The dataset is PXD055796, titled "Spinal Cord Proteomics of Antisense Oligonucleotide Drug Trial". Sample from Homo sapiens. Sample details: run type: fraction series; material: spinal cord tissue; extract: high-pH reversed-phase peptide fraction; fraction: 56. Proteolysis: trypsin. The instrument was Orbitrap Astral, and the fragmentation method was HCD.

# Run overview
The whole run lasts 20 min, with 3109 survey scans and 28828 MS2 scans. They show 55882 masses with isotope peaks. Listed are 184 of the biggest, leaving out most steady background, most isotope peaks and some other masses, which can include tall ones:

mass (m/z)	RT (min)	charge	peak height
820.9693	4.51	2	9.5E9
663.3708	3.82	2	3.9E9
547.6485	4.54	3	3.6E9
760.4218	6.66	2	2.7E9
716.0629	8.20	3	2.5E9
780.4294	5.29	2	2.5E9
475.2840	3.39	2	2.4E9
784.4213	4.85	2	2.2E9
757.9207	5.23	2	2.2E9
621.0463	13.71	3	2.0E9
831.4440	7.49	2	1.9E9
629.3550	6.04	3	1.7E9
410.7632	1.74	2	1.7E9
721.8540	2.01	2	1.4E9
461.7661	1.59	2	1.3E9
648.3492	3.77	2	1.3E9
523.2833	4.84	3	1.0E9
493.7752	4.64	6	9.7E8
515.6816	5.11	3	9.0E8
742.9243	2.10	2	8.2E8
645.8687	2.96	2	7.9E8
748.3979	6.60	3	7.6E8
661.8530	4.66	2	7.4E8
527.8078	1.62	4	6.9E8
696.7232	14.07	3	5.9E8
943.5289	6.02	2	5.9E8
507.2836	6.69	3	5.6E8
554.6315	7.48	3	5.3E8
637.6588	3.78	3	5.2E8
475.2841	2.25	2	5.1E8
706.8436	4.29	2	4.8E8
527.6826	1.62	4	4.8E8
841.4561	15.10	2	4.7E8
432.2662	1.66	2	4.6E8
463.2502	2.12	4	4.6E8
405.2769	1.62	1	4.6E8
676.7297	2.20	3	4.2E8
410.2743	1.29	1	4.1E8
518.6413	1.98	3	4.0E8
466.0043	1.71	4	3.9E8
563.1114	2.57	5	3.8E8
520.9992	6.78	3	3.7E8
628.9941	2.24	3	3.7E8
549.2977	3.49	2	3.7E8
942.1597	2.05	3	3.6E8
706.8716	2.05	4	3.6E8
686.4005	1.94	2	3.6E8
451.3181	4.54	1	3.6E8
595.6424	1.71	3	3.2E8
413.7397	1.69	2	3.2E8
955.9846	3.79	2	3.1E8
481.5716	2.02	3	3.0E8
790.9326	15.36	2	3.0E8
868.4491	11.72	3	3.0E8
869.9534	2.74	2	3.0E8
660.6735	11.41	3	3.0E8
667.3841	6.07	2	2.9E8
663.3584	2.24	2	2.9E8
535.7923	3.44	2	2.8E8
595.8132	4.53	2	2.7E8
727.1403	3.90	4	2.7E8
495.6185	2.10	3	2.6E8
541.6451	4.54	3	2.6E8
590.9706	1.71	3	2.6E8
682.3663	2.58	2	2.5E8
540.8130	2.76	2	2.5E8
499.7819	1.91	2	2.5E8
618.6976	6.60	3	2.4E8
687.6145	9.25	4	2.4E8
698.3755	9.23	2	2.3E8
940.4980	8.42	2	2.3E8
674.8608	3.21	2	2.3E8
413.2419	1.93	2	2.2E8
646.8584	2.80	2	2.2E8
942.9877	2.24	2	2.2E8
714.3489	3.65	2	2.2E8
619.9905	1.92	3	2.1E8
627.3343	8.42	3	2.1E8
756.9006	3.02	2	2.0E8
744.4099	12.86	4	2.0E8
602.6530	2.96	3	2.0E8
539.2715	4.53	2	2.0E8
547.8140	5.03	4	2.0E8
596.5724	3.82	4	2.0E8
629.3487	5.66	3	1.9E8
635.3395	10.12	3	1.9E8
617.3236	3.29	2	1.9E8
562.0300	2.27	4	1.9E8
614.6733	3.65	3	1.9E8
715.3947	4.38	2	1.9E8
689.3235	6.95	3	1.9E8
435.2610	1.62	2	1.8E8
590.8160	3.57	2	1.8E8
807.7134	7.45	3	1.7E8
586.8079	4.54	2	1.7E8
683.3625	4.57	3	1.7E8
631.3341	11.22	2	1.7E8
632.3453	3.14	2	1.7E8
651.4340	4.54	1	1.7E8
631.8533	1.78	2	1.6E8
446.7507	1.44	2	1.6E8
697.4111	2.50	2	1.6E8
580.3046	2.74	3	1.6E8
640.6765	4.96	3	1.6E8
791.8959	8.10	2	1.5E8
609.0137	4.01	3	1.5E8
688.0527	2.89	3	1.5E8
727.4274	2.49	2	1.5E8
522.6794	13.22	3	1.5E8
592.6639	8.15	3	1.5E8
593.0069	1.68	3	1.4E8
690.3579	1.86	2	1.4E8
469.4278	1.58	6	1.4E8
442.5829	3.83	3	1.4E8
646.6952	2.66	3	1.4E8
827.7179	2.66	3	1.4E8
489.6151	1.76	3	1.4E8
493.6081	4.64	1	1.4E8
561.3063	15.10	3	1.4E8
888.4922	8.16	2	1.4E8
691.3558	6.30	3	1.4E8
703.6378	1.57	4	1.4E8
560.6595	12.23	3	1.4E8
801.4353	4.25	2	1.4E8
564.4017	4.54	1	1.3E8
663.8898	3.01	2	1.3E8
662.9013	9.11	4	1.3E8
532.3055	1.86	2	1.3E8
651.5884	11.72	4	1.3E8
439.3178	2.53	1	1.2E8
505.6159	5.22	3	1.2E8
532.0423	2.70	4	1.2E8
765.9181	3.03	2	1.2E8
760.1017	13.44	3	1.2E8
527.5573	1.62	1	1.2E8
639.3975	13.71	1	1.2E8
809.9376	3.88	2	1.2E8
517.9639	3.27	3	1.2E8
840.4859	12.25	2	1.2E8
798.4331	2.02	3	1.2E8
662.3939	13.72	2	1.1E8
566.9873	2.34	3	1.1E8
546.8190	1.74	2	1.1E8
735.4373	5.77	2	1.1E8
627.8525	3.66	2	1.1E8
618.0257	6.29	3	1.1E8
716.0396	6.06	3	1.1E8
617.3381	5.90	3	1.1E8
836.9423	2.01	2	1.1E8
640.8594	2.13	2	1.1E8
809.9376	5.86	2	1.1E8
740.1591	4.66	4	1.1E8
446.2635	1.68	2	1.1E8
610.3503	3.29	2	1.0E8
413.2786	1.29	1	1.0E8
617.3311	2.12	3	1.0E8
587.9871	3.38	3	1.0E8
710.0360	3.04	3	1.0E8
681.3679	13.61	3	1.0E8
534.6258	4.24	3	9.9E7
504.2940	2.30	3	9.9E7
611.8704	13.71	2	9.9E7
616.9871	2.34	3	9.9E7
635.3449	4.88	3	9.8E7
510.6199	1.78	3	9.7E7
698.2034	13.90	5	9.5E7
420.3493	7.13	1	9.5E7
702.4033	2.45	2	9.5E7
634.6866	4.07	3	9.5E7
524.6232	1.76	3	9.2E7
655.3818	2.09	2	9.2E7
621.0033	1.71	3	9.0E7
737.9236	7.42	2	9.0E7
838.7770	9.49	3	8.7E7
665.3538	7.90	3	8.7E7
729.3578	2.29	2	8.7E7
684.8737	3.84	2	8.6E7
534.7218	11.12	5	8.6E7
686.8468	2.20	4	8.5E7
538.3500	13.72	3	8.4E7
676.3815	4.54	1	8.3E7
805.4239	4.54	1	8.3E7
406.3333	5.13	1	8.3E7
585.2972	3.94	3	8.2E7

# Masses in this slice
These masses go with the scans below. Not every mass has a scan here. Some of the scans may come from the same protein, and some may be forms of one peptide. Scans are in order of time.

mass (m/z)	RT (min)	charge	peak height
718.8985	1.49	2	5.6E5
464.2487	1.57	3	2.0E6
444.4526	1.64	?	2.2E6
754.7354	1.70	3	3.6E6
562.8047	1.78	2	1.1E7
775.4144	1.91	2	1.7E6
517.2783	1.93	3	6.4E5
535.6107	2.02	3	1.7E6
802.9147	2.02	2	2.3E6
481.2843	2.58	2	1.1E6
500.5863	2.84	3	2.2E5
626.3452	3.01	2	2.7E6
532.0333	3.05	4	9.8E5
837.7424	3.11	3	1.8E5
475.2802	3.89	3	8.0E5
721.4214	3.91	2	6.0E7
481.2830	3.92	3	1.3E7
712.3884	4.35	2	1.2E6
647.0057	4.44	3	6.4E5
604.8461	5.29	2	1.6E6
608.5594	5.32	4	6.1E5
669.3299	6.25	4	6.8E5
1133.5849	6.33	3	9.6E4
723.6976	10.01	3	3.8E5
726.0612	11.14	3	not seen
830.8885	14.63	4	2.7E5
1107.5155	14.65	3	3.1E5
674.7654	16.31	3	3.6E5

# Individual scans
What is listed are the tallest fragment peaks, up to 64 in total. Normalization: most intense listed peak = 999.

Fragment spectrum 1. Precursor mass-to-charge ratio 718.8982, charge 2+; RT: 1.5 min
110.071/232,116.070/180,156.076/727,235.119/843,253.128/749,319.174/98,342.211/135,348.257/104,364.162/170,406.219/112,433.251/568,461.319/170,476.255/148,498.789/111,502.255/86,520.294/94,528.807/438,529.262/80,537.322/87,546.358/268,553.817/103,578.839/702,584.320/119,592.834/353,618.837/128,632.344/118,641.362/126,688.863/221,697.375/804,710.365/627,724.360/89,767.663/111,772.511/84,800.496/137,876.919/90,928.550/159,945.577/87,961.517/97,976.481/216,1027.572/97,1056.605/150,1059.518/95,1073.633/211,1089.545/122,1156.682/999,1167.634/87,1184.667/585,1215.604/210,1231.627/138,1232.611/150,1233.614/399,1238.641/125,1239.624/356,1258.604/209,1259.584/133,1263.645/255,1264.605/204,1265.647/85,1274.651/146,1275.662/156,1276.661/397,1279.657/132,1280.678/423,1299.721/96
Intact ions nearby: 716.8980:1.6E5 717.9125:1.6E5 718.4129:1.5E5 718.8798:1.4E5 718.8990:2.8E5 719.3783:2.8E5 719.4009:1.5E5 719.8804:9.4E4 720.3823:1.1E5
Rank 1: (tmtpro)-RPLEQQQPH
Certainty: confident, 99%
Source protein: LIM and SH3 domain protein 1 (LASP1, Q14847)
Marked peaks:
110.071,imm(H)
156.076,y1
235.119,y2-18
253.128,y2
364.162,y3-17
461.319,b1
520.294,b6-17^2
528.807,b6^2
584.320,b7-17^2
592.834,b7^2
641.362,b8^2
724.360,int PLEQQQ
800.496,b4
928.550,b5
976.481,y8
1056.605,b6
1167.634,b7-17
1184.667,b7

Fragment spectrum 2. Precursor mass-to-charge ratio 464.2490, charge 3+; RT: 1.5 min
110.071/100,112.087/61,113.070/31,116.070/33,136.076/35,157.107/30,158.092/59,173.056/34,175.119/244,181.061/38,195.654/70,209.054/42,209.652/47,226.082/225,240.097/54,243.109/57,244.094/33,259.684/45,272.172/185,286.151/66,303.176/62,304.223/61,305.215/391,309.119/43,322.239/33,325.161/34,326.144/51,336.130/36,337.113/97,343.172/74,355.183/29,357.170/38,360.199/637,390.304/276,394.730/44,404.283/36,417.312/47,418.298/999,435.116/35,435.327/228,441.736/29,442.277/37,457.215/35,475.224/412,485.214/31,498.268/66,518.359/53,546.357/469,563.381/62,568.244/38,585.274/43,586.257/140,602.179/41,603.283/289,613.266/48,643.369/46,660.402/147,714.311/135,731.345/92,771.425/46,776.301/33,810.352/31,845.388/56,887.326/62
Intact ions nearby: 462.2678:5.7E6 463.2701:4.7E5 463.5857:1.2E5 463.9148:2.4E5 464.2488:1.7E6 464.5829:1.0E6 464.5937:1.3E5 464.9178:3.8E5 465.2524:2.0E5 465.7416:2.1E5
Rank 1: (tmtpro)-LQNQQN(deam)GQR
Certainty: confident, 99%
Source protein: Mitochondrial glutamate carrier 1 (SLC25A22, Q9H936)
Marked peaks:
112.087,imm(R-17)
157.107,y1-18
158.092,y1-17
173.056,int N(deam)G
175.119,y1
243.109,int QN
244.094,int QN(deam)
286.151,y2-17
303.176,y2
305.215,intact tag
343.172,y3-17
360.199,y3
390.304,a1
418.298,b1
457.215,y4-18
475.224,y4
518.359,a2
546.357,b2
586.257,y5-17
603.283,y5
643.369,b3-17
660.402,b3
714.311,y6-17
731.345,y6
771.425,b4-17
845.388,y7

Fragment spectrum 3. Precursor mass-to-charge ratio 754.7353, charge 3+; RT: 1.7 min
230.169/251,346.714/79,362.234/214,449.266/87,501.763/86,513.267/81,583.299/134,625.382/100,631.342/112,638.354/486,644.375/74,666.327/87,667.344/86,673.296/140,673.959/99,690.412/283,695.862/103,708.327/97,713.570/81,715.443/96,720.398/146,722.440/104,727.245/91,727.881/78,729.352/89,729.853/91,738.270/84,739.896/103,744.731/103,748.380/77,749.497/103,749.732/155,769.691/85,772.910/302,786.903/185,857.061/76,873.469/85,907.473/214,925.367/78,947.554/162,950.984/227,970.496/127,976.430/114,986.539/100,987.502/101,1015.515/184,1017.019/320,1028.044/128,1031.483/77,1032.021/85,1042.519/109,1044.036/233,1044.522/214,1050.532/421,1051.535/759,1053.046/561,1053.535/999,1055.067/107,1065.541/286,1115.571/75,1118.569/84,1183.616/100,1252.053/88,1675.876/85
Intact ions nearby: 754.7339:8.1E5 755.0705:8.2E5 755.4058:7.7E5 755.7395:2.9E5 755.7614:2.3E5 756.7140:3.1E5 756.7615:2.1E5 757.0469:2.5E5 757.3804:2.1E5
Rank 1: (tmtpro)-GPQGVEDGDRPQPSSK(tmtpro)
Certainty: confident, 99%
Source protein: Corrinoid adenosyltransferase MMAB (MMAB, Q96EY8)
Marked peaks:
362.234,b1
625.382,y3
638.354,y9^2
644.375,b4
695.862,y10^2
722.440,y4
947.554,y6
950.984,y15^2
970.496,b7-17
987.502,b7
1044.522,b8
1675.876,y13

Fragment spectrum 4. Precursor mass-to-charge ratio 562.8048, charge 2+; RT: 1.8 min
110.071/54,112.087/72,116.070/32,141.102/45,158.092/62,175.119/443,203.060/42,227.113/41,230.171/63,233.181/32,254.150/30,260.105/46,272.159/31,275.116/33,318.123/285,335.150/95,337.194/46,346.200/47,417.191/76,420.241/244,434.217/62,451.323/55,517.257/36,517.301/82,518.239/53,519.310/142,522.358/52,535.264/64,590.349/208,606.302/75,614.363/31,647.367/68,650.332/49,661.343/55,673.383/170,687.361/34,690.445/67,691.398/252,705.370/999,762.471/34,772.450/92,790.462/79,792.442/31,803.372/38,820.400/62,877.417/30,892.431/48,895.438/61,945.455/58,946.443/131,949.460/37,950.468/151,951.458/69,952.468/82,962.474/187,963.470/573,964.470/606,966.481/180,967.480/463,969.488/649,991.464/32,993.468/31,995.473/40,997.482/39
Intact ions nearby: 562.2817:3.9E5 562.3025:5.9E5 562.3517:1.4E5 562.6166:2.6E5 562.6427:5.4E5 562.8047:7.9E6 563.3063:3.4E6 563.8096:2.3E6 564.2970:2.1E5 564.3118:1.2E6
Rank 1: (tmtpro)-DVATVC(cam)R
Certainty: confident, 99%
Source protein: Methionine adenosyltransferase 2 subunit beta (MAT2B, Q9NZL9)
Marked peaks:
112.087,imm(R-17)
158.092,y1-17
175.119,y1
254.150,int VAT-18
260.105,int VC(cam)
272.159,int VAT
318.123,y2-17
335.150,y2
417.191,y3-17
420.241,b1
434.217,y3
517.257,y4-18
518.239,y4-17
519.310,b2
535.264,y4
590.349,b3
606.302,y5
673.383,b4-18
687.361,y6-18
691.398,b4
705.370,y6
762.471,a5
772.450,b5-18
790.462,b5

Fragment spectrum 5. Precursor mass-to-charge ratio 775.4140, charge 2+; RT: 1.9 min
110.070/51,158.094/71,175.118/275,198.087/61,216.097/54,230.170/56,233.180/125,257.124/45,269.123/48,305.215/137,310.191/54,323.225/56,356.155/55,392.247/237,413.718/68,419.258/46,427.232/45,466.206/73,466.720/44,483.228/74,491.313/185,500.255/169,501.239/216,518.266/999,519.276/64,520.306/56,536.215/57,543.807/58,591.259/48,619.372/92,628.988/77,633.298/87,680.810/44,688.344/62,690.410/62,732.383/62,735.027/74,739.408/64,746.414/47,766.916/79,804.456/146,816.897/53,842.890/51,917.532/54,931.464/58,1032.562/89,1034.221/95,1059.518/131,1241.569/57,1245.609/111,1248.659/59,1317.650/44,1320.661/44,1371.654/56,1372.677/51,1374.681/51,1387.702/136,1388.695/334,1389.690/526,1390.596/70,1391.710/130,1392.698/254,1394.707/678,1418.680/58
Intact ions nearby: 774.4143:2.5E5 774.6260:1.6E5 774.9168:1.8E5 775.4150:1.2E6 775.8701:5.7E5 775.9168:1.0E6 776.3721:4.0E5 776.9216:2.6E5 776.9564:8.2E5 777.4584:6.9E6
Rank 1: (tmtpro)-SVQANLDQSQR
Certainty: confident, 99%
Source protein: Inverted formin-2 (INF2, Q27J81)
Marked peaks:
158.094,y1-17
175.118,y1
305.215,intact tag
392.247,b1
427.232,int QANL
491.313,b2
500.255,y4-18
501.239,y4-17
518.266,y4
619.372,b3
633.298,y5
690.410,b4
766.916,p-17^2
804.456,b5
917.532,b6
931.464,y8
1032.562,b7
1059.518,y9

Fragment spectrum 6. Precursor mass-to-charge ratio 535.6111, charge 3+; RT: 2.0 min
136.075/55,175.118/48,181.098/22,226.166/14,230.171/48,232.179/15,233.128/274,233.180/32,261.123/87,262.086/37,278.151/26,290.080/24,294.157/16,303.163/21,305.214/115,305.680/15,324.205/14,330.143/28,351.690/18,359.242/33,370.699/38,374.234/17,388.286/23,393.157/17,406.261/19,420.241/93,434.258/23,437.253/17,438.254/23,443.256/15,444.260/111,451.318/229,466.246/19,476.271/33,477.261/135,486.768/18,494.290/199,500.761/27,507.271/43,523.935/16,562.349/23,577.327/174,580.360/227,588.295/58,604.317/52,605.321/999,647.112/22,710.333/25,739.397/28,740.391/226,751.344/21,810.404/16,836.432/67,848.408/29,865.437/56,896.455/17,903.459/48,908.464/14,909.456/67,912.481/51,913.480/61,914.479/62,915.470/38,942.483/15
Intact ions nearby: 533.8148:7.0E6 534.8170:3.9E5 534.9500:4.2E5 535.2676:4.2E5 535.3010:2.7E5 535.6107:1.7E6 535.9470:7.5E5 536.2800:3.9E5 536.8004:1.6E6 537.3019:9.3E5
Rank 1: (tmtpro)-DGQPYC(cam)EK(tmtpro)
Certainty: confident, 99%
Source protein: Paxillin (PXN, P49023)
Marked peaks:
136.075,imm(Y)
226.166,y1^2
233.128,int PY-28
261.123,int PY
262.086,int C(cam)E-28
290.080,int C(cam)E
305.214,intact tag
370.699,y3^2
420.241,b1
451.318,y1
477.261,b2
500.761,y5^2
562.349,y2-18
577.327,a3
580.360,y2
588.295,b3-17
605.321,b3
740.391,y3
848.408,b5-17
865.437,b5
903.459,y4

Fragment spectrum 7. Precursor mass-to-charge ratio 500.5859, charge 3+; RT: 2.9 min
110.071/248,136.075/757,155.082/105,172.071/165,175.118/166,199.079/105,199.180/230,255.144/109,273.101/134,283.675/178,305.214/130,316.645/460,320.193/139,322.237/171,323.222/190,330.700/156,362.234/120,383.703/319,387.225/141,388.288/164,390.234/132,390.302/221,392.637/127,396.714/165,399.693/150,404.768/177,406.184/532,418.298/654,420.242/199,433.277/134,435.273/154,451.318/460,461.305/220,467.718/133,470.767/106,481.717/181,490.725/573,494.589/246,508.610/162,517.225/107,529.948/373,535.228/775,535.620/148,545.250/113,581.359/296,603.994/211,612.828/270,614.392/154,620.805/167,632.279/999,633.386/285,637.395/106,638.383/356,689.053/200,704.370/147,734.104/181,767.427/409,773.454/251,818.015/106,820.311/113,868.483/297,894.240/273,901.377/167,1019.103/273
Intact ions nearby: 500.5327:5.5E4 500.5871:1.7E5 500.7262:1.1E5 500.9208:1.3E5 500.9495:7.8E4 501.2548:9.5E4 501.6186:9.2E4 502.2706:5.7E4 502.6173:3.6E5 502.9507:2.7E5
Rank 1: (tmtpro)-IYGETPEAC(cam)R
Certainty: confident, 99%
Source protein: RNA-binding protein FXR2 (FXR2, P51116)
Marked peaks:
136.075,imm(Y)
175.118,y1
305.214,intact tag
316.645,y5^2
390.302,a1
406.184,y3
418.298,b1
494.589,p-18^3
517.225,y4-18
535.228,y4
581.359,b2
632.279,y5
638.383,b3
767.427,b4
868.483,b5
901.377,y8-18

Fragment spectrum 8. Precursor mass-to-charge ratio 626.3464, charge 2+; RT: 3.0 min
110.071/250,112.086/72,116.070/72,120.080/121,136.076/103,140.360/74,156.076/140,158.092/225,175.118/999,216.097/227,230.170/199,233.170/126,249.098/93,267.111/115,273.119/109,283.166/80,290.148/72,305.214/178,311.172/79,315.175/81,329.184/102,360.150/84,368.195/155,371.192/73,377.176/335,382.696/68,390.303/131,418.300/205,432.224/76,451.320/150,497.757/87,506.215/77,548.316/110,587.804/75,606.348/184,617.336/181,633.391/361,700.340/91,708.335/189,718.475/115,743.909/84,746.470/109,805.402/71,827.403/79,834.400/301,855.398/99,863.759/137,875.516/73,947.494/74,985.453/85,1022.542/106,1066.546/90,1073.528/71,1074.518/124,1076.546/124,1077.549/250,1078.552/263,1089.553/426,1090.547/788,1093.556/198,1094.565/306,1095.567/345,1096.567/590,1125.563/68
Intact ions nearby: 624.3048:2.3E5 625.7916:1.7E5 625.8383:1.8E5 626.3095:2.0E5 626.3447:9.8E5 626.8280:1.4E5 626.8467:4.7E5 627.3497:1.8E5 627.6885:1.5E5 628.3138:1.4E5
Rank 1: (tmtpro)-LSQIESDR
Certainty: confident, 99%
Source protein: Hexokinase-1 (HK1, P19367) (or a close relative)
Marked peaks:
112.086,imm(R-17)
158.092,y1-17
175.118,y1
273.119,y2-17
290.148,y2
305.214,intact tag
311.172,int SQI-18
329.184,int SQI
360.150,y3-17
371.192,int QIE
377.176,y3
390.303,a1
418.300,b1
506.215,y4
617.336,p-18^2
633.391,b3
718.475,a4
746.470,b4
834.400,y7
875.516,b5

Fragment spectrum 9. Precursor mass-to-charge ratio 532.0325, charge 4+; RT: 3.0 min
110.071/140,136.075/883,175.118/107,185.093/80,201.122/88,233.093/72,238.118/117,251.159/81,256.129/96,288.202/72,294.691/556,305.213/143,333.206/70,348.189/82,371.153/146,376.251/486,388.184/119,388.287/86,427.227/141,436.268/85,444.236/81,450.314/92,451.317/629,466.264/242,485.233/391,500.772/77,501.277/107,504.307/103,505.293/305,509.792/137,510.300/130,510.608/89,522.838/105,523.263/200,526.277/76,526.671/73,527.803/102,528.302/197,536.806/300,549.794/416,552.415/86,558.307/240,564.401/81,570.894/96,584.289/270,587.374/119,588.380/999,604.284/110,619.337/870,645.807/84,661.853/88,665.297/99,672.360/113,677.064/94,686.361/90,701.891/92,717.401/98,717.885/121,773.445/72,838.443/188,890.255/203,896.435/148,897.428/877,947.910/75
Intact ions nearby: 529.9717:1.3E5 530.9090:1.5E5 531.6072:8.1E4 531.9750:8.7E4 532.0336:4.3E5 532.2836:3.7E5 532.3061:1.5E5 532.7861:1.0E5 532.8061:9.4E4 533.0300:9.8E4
Rank 1: (tmtpro)-AENYDIPSADR(cit)HK(tmtpro)
Certainty: leaning, 80%
Source protein: Ubiquitin-like modifier-activating enzyme 1 (UBA1, P22314), if the peptide is right
Marked peaks:
110.071,imm(H)
136.075,imm(Y)
185.093,int PS
238.118,int PSA-18
256.129,int PSA
294.691,y2^2
305.213,intact tag
371.153,int PSAD
376.251,b1
451.317,y1
466.264,y5^2
500.772,y6-18^2
501.277,y6-17^2
505.293,b2
509.792,y6^2
549.794,y7-17^2
558.307,y7^2
588.380,y2
619.337,b3
665.297,int PSADR(cit)H
672.360,y9^2
897.428,b5

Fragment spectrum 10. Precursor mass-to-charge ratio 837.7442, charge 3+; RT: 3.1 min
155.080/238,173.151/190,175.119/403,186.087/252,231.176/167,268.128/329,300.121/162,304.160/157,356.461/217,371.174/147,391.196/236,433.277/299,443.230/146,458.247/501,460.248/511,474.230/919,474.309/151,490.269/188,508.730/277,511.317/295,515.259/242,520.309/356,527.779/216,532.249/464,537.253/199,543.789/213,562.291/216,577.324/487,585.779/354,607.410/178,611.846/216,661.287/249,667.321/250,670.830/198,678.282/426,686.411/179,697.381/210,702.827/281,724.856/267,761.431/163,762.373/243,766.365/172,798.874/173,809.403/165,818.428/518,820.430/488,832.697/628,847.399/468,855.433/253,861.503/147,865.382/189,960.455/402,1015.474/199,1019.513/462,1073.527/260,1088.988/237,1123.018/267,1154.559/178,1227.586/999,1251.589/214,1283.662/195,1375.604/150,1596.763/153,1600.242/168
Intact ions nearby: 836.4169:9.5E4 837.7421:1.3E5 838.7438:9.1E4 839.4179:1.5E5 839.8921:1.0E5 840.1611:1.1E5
Rank 1: (tmtpro)-GASGP(ox)AGPP(ox)GAQGPP(ox)GLQGMP(ox)GER
Certainty: tentative, 40%
Lower-ranked matches: (tmtpro)-GASGP(ox)AGPP(ox)GAQGPPGLQGM(ox)P(ox)GER (doubtful, 35%)
Too few site-determining ions to place the modification firmly.
Source protein: Collagen alpha-1(II) chain (COL2A1, P02458), if the peptide is right
Marked peaks, taking the likeliest candidate:
175.119,y1
268.128,int GPP(ox)
300.121,int P(ox)GE
304.160,y2
433.277,b2
474.230,y4
520.309,b3
537.253,y10^2
577.324,b4
585.779,y11^2
798.874,y16^2
818.428,b7
847.399,y17^2
960.455,y9
1227.586,y12
1596.763,y16

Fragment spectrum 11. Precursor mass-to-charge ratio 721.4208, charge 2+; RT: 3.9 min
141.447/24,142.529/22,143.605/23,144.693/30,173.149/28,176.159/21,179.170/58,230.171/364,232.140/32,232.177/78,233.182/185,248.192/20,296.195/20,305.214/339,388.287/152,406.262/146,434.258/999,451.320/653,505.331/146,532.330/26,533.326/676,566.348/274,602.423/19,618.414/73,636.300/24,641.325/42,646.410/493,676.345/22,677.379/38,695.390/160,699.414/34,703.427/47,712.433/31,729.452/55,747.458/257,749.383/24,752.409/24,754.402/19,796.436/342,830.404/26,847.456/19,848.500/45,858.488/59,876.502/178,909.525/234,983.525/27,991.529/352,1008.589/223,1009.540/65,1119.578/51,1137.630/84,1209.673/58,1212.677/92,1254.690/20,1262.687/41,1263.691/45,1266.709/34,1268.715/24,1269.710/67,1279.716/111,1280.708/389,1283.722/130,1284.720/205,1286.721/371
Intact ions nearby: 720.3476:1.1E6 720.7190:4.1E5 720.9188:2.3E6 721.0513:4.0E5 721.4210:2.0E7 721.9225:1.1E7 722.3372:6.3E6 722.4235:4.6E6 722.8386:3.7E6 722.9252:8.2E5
Rank 1: (tmtpro)-EVLTEDK(tmtpro)
Certainty: confident, 99%
Source protein: Ubiquitin-like modifier-activating enzyme 1 (UBA1, P22314)
Marked peaks:
305.214,intact tag
406.262,a1
434.258,b1
451.320,y1
505.331,a2
533.326,b2
566.348,y2
618.414,a3
646.410,b3
677.379,y3-18
695.390,y3
729.452,b4-18
747.458,b4
796.436,y4
858.488,b5-18
876.502,b5
909.525,y5
991.529,b6
1008.589,y6

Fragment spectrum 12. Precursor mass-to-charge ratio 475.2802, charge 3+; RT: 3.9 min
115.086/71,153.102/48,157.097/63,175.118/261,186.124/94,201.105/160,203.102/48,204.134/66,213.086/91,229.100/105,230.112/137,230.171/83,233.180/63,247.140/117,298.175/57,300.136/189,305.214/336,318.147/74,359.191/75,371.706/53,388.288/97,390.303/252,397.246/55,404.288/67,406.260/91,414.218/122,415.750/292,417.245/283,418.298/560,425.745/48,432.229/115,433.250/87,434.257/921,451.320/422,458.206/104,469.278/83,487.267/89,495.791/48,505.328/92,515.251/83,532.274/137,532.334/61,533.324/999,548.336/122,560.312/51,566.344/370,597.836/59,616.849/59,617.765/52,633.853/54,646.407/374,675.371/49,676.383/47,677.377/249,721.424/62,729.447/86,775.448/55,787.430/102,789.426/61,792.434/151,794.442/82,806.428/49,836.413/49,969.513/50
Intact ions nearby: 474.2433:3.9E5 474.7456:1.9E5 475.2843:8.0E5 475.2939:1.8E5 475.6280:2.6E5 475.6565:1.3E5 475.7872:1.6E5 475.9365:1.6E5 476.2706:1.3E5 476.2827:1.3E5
Rank 1: (tmtpro)-EVLT(-h2o)EDK(tmtpro)
Certainty: tentative, 45%
Lower-ranked matches: (tmtpro)-EVLTE(-h2o)DK(tmtpro) (tentative, 40%)
Too few site-determining ions to place the modification firmly.
Source protein: Ubiquitin-like modifier-activating enzyme 1 (UBA1, P22314)
Marked peaks, taking the likeliest candidate:
213.086,int T(-h2o)E
305.214,intact tag
406.260,a1
434.257,b1
451.320,y1
469.278,p-18^3
495.791,y6^2
505.328,a2
533.324,b2
548.336,y2-18
566.344,y2
646.407,b3
677.377,y3-18
729.447,b4

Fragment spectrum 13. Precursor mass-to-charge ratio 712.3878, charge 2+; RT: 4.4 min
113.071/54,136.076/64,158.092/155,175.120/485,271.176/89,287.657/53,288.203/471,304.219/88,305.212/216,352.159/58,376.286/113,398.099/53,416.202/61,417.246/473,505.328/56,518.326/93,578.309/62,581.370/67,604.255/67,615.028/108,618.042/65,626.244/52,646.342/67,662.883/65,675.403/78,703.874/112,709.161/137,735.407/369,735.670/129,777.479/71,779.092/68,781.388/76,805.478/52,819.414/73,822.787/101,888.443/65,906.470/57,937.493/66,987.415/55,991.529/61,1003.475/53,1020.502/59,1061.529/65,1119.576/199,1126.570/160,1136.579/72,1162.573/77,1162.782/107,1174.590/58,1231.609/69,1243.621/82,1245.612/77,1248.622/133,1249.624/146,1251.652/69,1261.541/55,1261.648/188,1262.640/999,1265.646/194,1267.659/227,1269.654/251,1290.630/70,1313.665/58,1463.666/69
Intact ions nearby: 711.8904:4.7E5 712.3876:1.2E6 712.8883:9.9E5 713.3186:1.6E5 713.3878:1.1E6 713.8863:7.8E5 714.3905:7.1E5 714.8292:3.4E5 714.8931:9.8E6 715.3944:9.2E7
Rank 1: (tmtpro)-VNSSLSDELR
Certainty: confident, 99%
Source protein: ARF GTPase-activating protein GIT1 (GIT1, Q9Y2X7)
Marked peaks:
158.092,y1-17
175.120,y1
271.176,y2-17
288.203,y2
376.286,a1
417.246,y3
518.326,b2
703.874,p-17^2
777.479,a5
805.478,b5
819.414,y7
888.443,y8-18
906.470,y8
1003.475,y9-17
1020.502,y9
1136.579,b8

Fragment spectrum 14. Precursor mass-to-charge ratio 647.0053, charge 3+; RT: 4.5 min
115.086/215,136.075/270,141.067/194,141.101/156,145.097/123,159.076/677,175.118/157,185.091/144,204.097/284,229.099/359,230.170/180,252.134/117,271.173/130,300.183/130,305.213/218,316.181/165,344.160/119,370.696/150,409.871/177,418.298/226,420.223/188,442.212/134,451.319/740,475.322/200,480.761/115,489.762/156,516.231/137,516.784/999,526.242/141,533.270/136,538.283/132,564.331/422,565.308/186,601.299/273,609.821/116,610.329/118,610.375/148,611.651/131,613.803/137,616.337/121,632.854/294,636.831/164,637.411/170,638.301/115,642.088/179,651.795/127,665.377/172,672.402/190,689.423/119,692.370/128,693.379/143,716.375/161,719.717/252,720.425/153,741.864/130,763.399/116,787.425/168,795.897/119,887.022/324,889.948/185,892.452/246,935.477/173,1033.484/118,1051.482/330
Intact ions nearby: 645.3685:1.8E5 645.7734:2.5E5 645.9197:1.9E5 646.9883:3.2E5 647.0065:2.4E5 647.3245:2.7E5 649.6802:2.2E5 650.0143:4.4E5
Rank 1: (tmtpro)-TTGEENDPAT(-h2o)WK(tmtpro)
Certainty: fairly confident, 85%
Source protein: Isoform 6 of Dynamin-1-like protein (DNM1L, O00429-6)
Marked peaks:
305.213,intact tag
451.319,y1
564.331,b3
637.411,y2
665.377,a4
693.379,b4
720.425,y3
1033.484,b7-18
1051.482,b7

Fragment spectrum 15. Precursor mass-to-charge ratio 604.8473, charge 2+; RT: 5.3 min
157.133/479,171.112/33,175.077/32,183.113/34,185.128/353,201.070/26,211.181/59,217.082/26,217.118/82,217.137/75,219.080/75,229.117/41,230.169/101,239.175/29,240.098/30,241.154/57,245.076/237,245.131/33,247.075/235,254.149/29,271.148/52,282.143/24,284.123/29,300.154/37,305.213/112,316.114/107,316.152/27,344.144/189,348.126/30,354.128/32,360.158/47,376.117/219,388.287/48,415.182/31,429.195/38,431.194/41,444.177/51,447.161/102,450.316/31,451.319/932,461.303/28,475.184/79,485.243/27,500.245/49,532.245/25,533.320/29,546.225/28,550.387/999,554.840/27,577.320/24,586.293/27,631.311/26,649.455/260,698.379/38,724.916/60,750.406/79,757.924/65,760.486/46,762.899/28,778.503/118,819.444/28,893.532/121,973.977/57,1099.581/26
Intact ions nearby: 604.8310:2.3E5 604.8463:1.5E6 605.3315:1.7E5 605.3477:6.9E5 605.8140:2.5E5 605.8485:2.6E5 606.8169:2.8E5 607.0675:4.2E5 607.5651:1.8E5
Rank 1: ALMDEVVK(tmtpro)
Certainty: confident, 99%
Source protein: Phosphoglycerate kinase 1 (PGK1, P00558)
Marked peaks:
157.133,a2
185.128,b2
217.082,int DE-28
217.137,int LM-28
219.080,int MD-28
229.117,int EV
245.076,int DE
245.131,int LM
247.075,int MD
305.213,intact tag
344.144,int DEV
360.158,int LMD
376.117,int MDE
431.194,b4
451.319,y1
475.184,int MDEV
550.387,y2
649.455,y3
760.486,y4-18
778.503,y4
893.532,y5

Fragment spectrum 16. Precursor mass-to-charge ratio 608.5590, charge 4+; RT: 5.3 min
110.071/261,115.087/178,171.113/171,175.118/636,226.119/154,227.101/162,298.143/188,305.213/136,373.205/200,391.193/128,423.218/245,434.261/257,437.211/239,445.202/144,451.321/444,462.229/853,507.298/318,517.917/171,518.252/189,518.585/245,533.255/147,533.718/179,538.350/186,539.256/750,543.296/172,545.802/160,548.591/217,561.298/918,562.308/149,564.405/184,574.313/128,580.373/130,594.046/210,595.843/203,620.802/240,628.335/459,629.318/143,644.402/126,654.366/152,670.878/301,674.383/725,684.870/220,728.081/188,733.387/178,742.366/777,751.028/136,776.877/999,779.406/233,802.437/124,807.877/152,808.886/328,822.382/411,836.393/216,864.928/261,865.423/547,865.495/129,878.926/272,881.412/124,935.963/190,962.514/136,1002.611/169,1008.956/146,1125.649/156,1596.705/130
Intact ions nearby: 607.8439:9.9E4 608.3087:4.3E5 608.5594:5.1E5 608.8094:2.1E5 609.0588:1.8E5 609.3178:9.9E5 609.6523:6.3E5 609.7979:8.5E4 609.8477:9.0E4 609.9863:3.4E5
Rank 1: (tmtpro)-EAC(cam)AHLRDPEC(cam)LLVATDR selected as M+1
Certainty: confident, 99%
Source protein: Chronophin (PDXP, Q96GD0)
Marked peaks:
110.071,imm(H)
175.118,y1
305.213,intact tag
391.193,y3
434.261,b1
437.211,b5^2
445.202,y4-17
462.229,y4
548.591,b11^3
561.298,y5
620.802,b8-17^2
629.318,b8^2
674.383,y6
742.366,b10^2
779.406,y13^2
822.382,b11^2
878.926,b12^2

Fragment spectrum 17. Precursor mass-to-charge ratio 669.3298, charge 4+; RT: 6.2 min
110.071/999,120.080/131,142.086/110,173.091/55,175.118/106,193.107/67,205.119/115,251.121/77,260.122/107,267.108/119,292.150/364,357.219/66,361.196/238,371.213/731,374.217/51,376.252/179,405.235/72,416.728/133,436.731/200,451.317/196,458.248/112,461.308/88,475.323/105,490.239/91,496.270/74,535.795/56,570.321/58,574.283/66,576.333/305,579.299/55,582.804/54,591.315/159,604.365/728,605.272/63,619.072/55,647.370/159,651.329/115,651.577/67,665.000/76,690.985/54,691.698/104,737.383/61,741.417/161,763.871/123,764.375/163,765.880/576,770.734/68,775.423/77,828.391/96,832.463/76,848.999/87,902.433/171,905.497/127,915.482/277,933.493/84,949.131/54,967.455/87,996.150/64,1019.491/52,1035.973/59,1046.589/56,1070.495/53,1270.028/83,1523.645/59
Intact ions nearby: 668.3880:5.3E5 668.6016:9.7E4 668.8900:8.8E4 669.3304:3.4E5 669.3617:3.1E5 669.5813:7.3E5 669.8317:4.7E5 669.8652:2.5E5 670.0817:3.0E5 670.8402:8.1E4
Rank 1: (tmtpro)-AVEHMFETEDGSK(tmtpro)DEWR
Certainty: confident, 99%
Source protein: Spindlin-1 (SPIN1, Q9Y657)
Marked peaks:
110.071,imm(H)
120.080,imm(F)
175.118,y1
267.108,int EH
361.196,y2
371.213,b4^2
376.252,b1
436.731,b5^2
475.323,b2
490.239,y3
582.804,y7-17^2
591.315,y7^2
604.365,b3
605.272,y4
690.985,y14^3
741.417,b4
763.871,y10^2
764.375,y10^2 iso1
828.391,y11^2
967.455,y13^2
1035.973,y14^2

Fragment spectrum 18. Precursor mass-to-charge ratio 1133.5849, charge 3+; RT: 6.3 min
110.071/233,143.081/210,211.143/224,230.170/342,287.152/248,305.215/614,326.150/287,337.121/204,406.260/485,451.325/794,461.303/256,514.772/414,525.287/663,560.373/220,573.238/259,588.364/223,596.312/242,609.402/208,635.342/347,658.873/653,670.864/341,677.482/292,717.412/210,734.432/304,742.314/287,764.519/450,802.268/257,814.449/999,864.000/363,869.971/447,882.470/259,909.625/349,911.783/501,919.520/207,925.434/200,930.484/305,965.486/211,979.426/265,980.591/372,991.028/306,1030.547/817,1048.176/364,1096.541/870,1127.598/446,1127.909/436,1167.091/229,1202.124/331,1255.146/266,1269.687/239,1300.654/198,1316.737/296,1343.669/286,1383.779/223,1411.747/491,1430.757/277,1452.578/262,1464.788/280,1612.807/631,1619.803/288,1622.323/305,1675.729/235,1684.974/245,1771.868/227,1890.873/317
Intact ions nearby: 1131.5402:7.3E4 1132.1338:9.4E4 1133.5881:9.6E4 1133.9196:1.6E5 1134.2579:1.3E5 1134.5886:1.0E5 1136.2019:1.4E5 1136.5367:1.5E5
Rank 1: (tmtpro)-PSVEGQQPAAAAAC(cam)EPVDHAQSESILK(tmtpro)
Certainty: fairly confident, 90%
Source protein: Inverted formin-2 (INF2, Q27J81)
Marked peaks:
110.071,imm(H)
305.215,intact tag
451.325,y1
461.303,a2
560.373,a3
588.364,b3
658.873,y9^2
677.482,y3
717.412,b4
764.519,y4
814.449,y12^2
869.971,y13-18^2
980.591,y6
1030.547,b7
1127.598,b8
1127.909,p-17^3
1269.687,b10
1316.737,y9
1411.747,b12
1464.788,b13-18
1771.868,b15

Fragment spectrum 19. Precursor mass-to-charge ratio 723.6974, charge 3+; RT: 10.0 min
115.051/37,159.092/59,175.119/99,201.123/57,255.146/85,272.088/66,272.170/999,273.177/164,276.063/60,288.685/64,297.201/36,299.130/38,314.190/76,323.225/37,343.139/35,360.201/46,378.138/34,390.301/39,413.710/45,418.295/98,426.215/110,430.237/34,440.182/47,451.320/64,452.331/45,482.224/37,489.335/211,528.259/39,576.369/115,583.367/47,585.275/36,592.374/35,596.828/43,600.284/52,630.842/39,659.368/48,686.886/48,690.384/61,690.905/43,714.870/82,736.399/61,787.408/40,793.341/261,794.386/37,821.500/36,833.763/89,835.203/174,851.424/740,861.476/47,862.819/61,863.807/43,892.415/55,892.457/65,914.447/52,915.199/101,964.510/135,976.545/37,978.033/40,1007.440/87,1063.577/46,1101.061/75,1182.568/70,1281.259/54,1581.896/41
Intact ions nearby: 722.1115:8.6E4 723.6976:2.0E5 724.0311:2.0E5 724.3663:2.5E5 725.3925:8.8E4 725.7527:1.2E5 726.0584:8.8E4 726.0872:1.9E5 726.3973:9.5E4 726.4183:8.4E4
Rank 1: (tmtpro)-LASC(cam)DIVVDVGGEYDPR
Certainty: confident, 99%
Source protein: MYG1 exonuclease (MYG1, Q9HB07)
Marked peaks:
115.051,int GG
175.119,y1
255.146,y2-17
272.170,y2
276.063,int C(cam)D
390.301,a1
418.295,b1
489.335,b2
576.369,b3
736.399,b4
793.341,y7
851.424,b5
892.415,y8
964.510,b6
1007.440,y9
1063.577,b7

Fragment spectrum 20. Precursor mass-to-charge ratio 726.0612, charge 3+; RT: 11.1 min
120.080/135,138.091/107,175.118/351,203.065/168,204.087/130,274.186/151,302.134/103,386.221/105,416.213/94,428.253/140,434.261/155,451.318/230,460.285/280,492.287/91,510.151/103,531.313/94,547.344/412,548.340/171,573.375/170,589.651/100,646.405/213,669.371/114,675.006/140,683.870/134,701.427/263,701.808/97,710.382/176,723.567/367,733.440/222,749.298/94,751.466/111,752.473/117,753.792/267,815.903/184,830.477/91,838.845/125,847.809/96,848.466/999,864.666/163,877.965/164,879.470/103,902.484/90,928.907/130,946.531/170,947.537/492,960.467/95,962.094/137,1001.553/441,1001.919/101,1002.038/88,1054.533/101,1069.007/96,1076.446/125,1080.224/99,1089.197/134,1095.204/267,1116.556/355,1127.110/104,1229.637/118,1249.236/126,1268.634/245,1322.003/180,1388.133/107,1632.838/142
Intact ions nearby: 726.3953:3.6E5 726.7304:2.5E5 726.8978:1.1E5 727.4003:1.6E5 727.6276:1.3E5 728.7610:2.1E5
Rank 1: (tmtpro)-EIVSDVIDGNEQLSVVR
Certainty: confident, 99%
Source protein: Echinoderm microtubule-associated protein-like 3 (EML3, Q32P44)
Marked peaks:
175.118,y1
203.065,int SD
274.186,y2
302.134,int VSD
434.261,b1
460.285,y4
547.344,b2
573.375,y5
646.405,b3
701.427,y6
733.440,b4
830.477,y7
848.466,b5
947.537,b6
1001.553,y9
1116.556,y10
1229.637,y11

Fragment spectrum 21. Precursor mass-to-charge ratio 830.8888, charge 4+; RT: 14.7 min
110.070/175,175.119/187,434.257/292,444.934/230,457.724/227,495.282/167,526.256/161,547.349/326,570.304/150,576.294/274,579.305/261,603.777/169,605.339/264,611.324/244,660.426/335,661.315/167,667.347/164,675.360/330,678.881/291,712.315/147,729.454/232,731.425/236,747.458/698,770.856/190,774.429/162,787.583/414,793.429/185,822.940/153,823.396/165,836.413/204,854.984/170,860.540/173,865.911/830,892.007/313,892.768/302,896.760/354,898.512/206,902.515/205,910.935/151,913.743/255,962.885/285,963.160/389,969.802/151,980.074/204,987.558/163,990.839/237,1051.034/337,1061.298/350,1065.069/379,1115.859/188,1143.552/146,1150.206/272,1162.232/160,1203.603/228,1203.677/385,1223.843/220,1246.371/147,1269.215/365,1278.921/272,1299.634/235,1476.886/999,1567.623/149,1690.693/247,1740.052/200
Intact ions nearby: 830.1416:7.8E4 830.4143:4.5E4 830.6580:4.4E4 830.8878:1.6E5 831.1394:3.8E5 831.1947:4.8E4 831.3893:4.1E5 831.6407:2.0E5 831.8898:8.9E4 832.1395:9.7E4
Rank 1: (tmtpro)-ELISLVEDVSSNYDGC(cam)C(cam)EGDVVQC(cam)IR
Certainty: fairly confident, 90%
Source protein: Afamin (AFM, P43652)
Marked peaks:
175.119,y1
434.257,b1
576.294,y4
660.426,b3
675.360,y5
747.458,b4
774.429,y6
860.540,b5
1203.677,b8
1567.623,y13

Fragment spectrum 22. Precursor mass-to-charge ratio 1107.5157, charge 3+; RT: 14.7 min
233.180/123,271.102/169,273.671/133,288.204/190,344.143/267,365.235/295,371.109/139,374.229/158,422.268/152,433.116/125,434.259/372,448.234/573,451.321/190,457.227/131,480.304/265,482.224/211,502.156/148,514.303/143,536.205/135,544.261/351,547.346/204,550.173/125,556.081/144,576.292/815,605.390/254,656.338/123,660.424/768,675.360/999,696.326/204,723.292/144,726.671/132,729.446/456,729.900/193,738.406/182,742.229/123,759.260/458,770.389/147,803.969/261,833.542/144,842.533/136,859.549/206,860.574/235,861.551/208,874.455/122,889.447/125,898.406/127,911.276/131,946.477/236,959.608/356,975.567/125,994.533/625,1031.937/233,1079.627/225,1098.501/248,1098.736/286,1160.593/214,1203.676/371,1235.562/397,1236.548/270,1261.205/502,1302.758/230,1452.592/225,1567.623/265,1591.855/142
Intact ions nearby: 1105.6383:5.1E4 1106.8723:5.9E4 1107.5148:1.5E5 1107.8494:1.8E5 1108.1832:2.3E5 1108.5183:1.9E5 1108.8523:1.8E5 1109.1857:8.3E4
Same neutral mass as scan 21, at another charge and at about the same time. Shared peaks include that scan's b1, b3, b8, y4, y5 and y13.
Rank 1: (tmtpro)-ELISLVEDVSSNYDGC(cam)C(cam)EGDVVQC(cam)IR
Certainty: confident, 99%
Source protein: Afamin (AFM, P43652)
Marked peaks:
288.204,y2
344.143,int VED
434.259,b1
448.234,y3
457.227,int LVED
547.346,b2
576.292,y4
660.424,b3
675.360,y5
729.446,b4-18
842.533,b5-18
889.447,y7
946.477,y8
959.608,b6
1203.676,b8
1235.562,y10
1302.758,b9
1452.592,y12
1567.623,y13

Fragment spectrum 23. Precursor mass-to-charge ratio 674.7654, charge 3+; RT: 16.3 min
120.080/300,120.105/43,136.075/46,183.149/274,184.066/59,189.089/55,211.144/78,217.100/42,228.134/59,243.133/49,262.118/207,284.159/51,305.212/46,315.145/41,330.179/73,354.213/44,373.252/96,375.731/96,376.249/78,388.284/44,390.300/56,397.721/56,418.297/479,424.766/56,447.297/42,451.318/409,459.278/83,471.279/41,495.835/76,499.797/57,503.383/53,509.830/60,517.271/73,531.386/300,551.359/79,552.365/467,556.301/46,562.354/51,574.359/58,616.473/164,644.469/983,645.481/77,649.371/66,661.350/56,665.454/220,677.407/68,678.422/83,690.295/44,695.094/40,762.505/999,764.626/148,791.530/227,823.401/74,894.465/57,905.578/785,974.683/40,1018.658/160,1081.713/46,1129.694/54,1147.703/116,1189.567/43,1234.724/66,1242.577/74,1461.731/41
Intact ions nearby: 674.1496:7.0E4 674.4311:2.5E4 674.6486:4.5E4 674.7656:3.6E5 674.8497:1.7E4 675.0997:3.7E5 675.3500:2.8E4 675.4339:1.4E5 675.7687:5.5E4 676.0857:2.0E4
Rank 1: (tmtpro)-ILIFNIEIPITK(tmtpro)
Certainty: confident, 99%
Source protein: HBS1-like protein (HBS1L, Q9Y450)
Marked peaks:
120.080,imm(F)
183.149,int IP-28
211.144,int IP
228.134,int NI
243.133,int IE
262.118,int FN
305.212,intact tag
390.300,a1
418.297,b1
451.318,y1
503.383,a2
531.386,b2
552.365,y2
616.473,a3
644.469,b3
665.454,y3
762.505,y4
791.530,b4
905.578,b5
1018.658,b6
1129.694,b7-18
1147.703,b7

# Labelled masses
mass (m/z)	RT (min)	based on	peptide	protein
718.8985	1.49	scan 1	(tmtpro)-RPLEQQQPH	LASP1
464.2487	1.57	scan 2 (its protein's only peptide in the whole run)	(tmtpro)-LQNQQN(deam)GQR	SLC25A22 (rests on one peptide)
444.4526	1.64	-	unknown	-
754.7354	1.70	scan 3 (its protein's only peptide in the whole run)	(tmtpro)-GPQGVEDGDRPQPSSK(tmtpro)	MMAB (rests on one peptide)
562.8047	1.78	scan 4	(tmtpro)-DVATVC(cam)R	MAT2B
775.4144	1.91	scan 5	(tmtpro)-SVQANLDQSQR	INF2
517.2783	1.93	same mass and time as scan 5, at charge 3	(tmtpro)-SVQANLDQSQR	INF2
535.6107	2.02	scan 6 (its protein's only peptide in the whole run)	(tmtpro)-DGQPYC(cam)EK(tmtpro)	PXN (rests on one peptide)
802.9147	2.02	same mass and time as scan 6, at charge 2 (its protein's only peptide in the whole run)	(tmtpro)-DGQPYC(cam)EK(tmtpro)	PXN (rests on one peptide)
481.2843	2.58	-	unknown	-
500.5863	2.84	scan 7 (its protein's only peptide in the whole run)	(tmtpro)-IYGETPEAC(cam)R	FXR2 (rests on one peptide)
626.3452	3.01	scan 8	(tmtpro)-LSQIESDR	HK1 (or a close relative)
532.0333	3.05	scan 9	(tmtpro)-AENYDIPSADR(cit)HK(tmtpro) (uncertain)	UBA1, if the peptide is right
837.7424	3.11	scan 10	(tmtpro)-GASGP(ox)AGPP(ox)GAQGPP(ox)GLQGMP(ox)GER (only a guess)	COL2A1, if the peptide is right
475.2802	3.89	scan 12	(tmtpro)-EVLT(-h2o)EDK(tmtpro) (site uncertain)	UBA1
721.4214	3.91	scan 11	(tmtpro)-EVLTEDK(tmtpro)	UBA1
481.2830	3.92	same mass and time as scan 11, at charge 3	(tmtpro)-EVLTEDK(tmtpro)	UBA1
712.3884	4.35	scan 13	(tmtpro)-VNSSLSDELR	GIT1
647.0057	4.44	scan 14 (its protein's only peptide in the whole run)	(tmtpro)-TTGEENDPAT(-h2o)WK(tmtpro)	DNM1L (rests on one peptide)
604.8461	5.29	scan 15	ALMDEVVK(tmtpro)	PGK1
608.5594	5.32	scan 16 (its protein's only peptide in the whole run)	(tmtpro)-EAC(cam)AHLRDPEC(cam)LLVATDR selected as M+1	PDXP (rests on one peptide)
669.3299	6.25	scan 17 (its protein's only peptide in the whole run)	(tmtpro)-AVEHMFETEDGSK(tmtpro)DEWR	SPIN1 (rests on one peptide)
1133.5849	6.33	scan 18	(tmtpro)-PSVEGQQPAAAAAC(cam)EPVDHAQSESILK(tmtpro)	INF2
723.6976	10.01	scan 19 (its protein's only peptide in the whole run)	(tmtpro)-LASC(cam)DIVVDVGGEYDPR	MYG1 (rests on one peptide)
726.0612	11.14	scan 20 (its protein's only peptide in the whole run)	(tmtpro)-EIVSDVIDGNEQLSVVR	EML3 (rests on one peptide)
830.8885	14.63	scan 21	(tmtpro)-ELISLVEDVSSNYDGC(cam)C(cam)EGDVVQC(cam)IR	AFM
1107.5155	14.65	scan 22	(tmtpro)-ELISLVEDVSSNYDGC(cam)C(cam)EGDVVQC(cam)IR	AFM
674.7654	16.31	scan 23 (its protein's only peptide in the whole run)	(tmtpro)-ILIFNIEIPITK(tmtpro)	HBS1L (rests on one peptide)

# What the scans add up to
- Scans 5 and 18: 2 peptides of Inverted formin-2 (INF2, Q27J81). These scans cover residues 359-369 and 381-407 of its 1249 residues.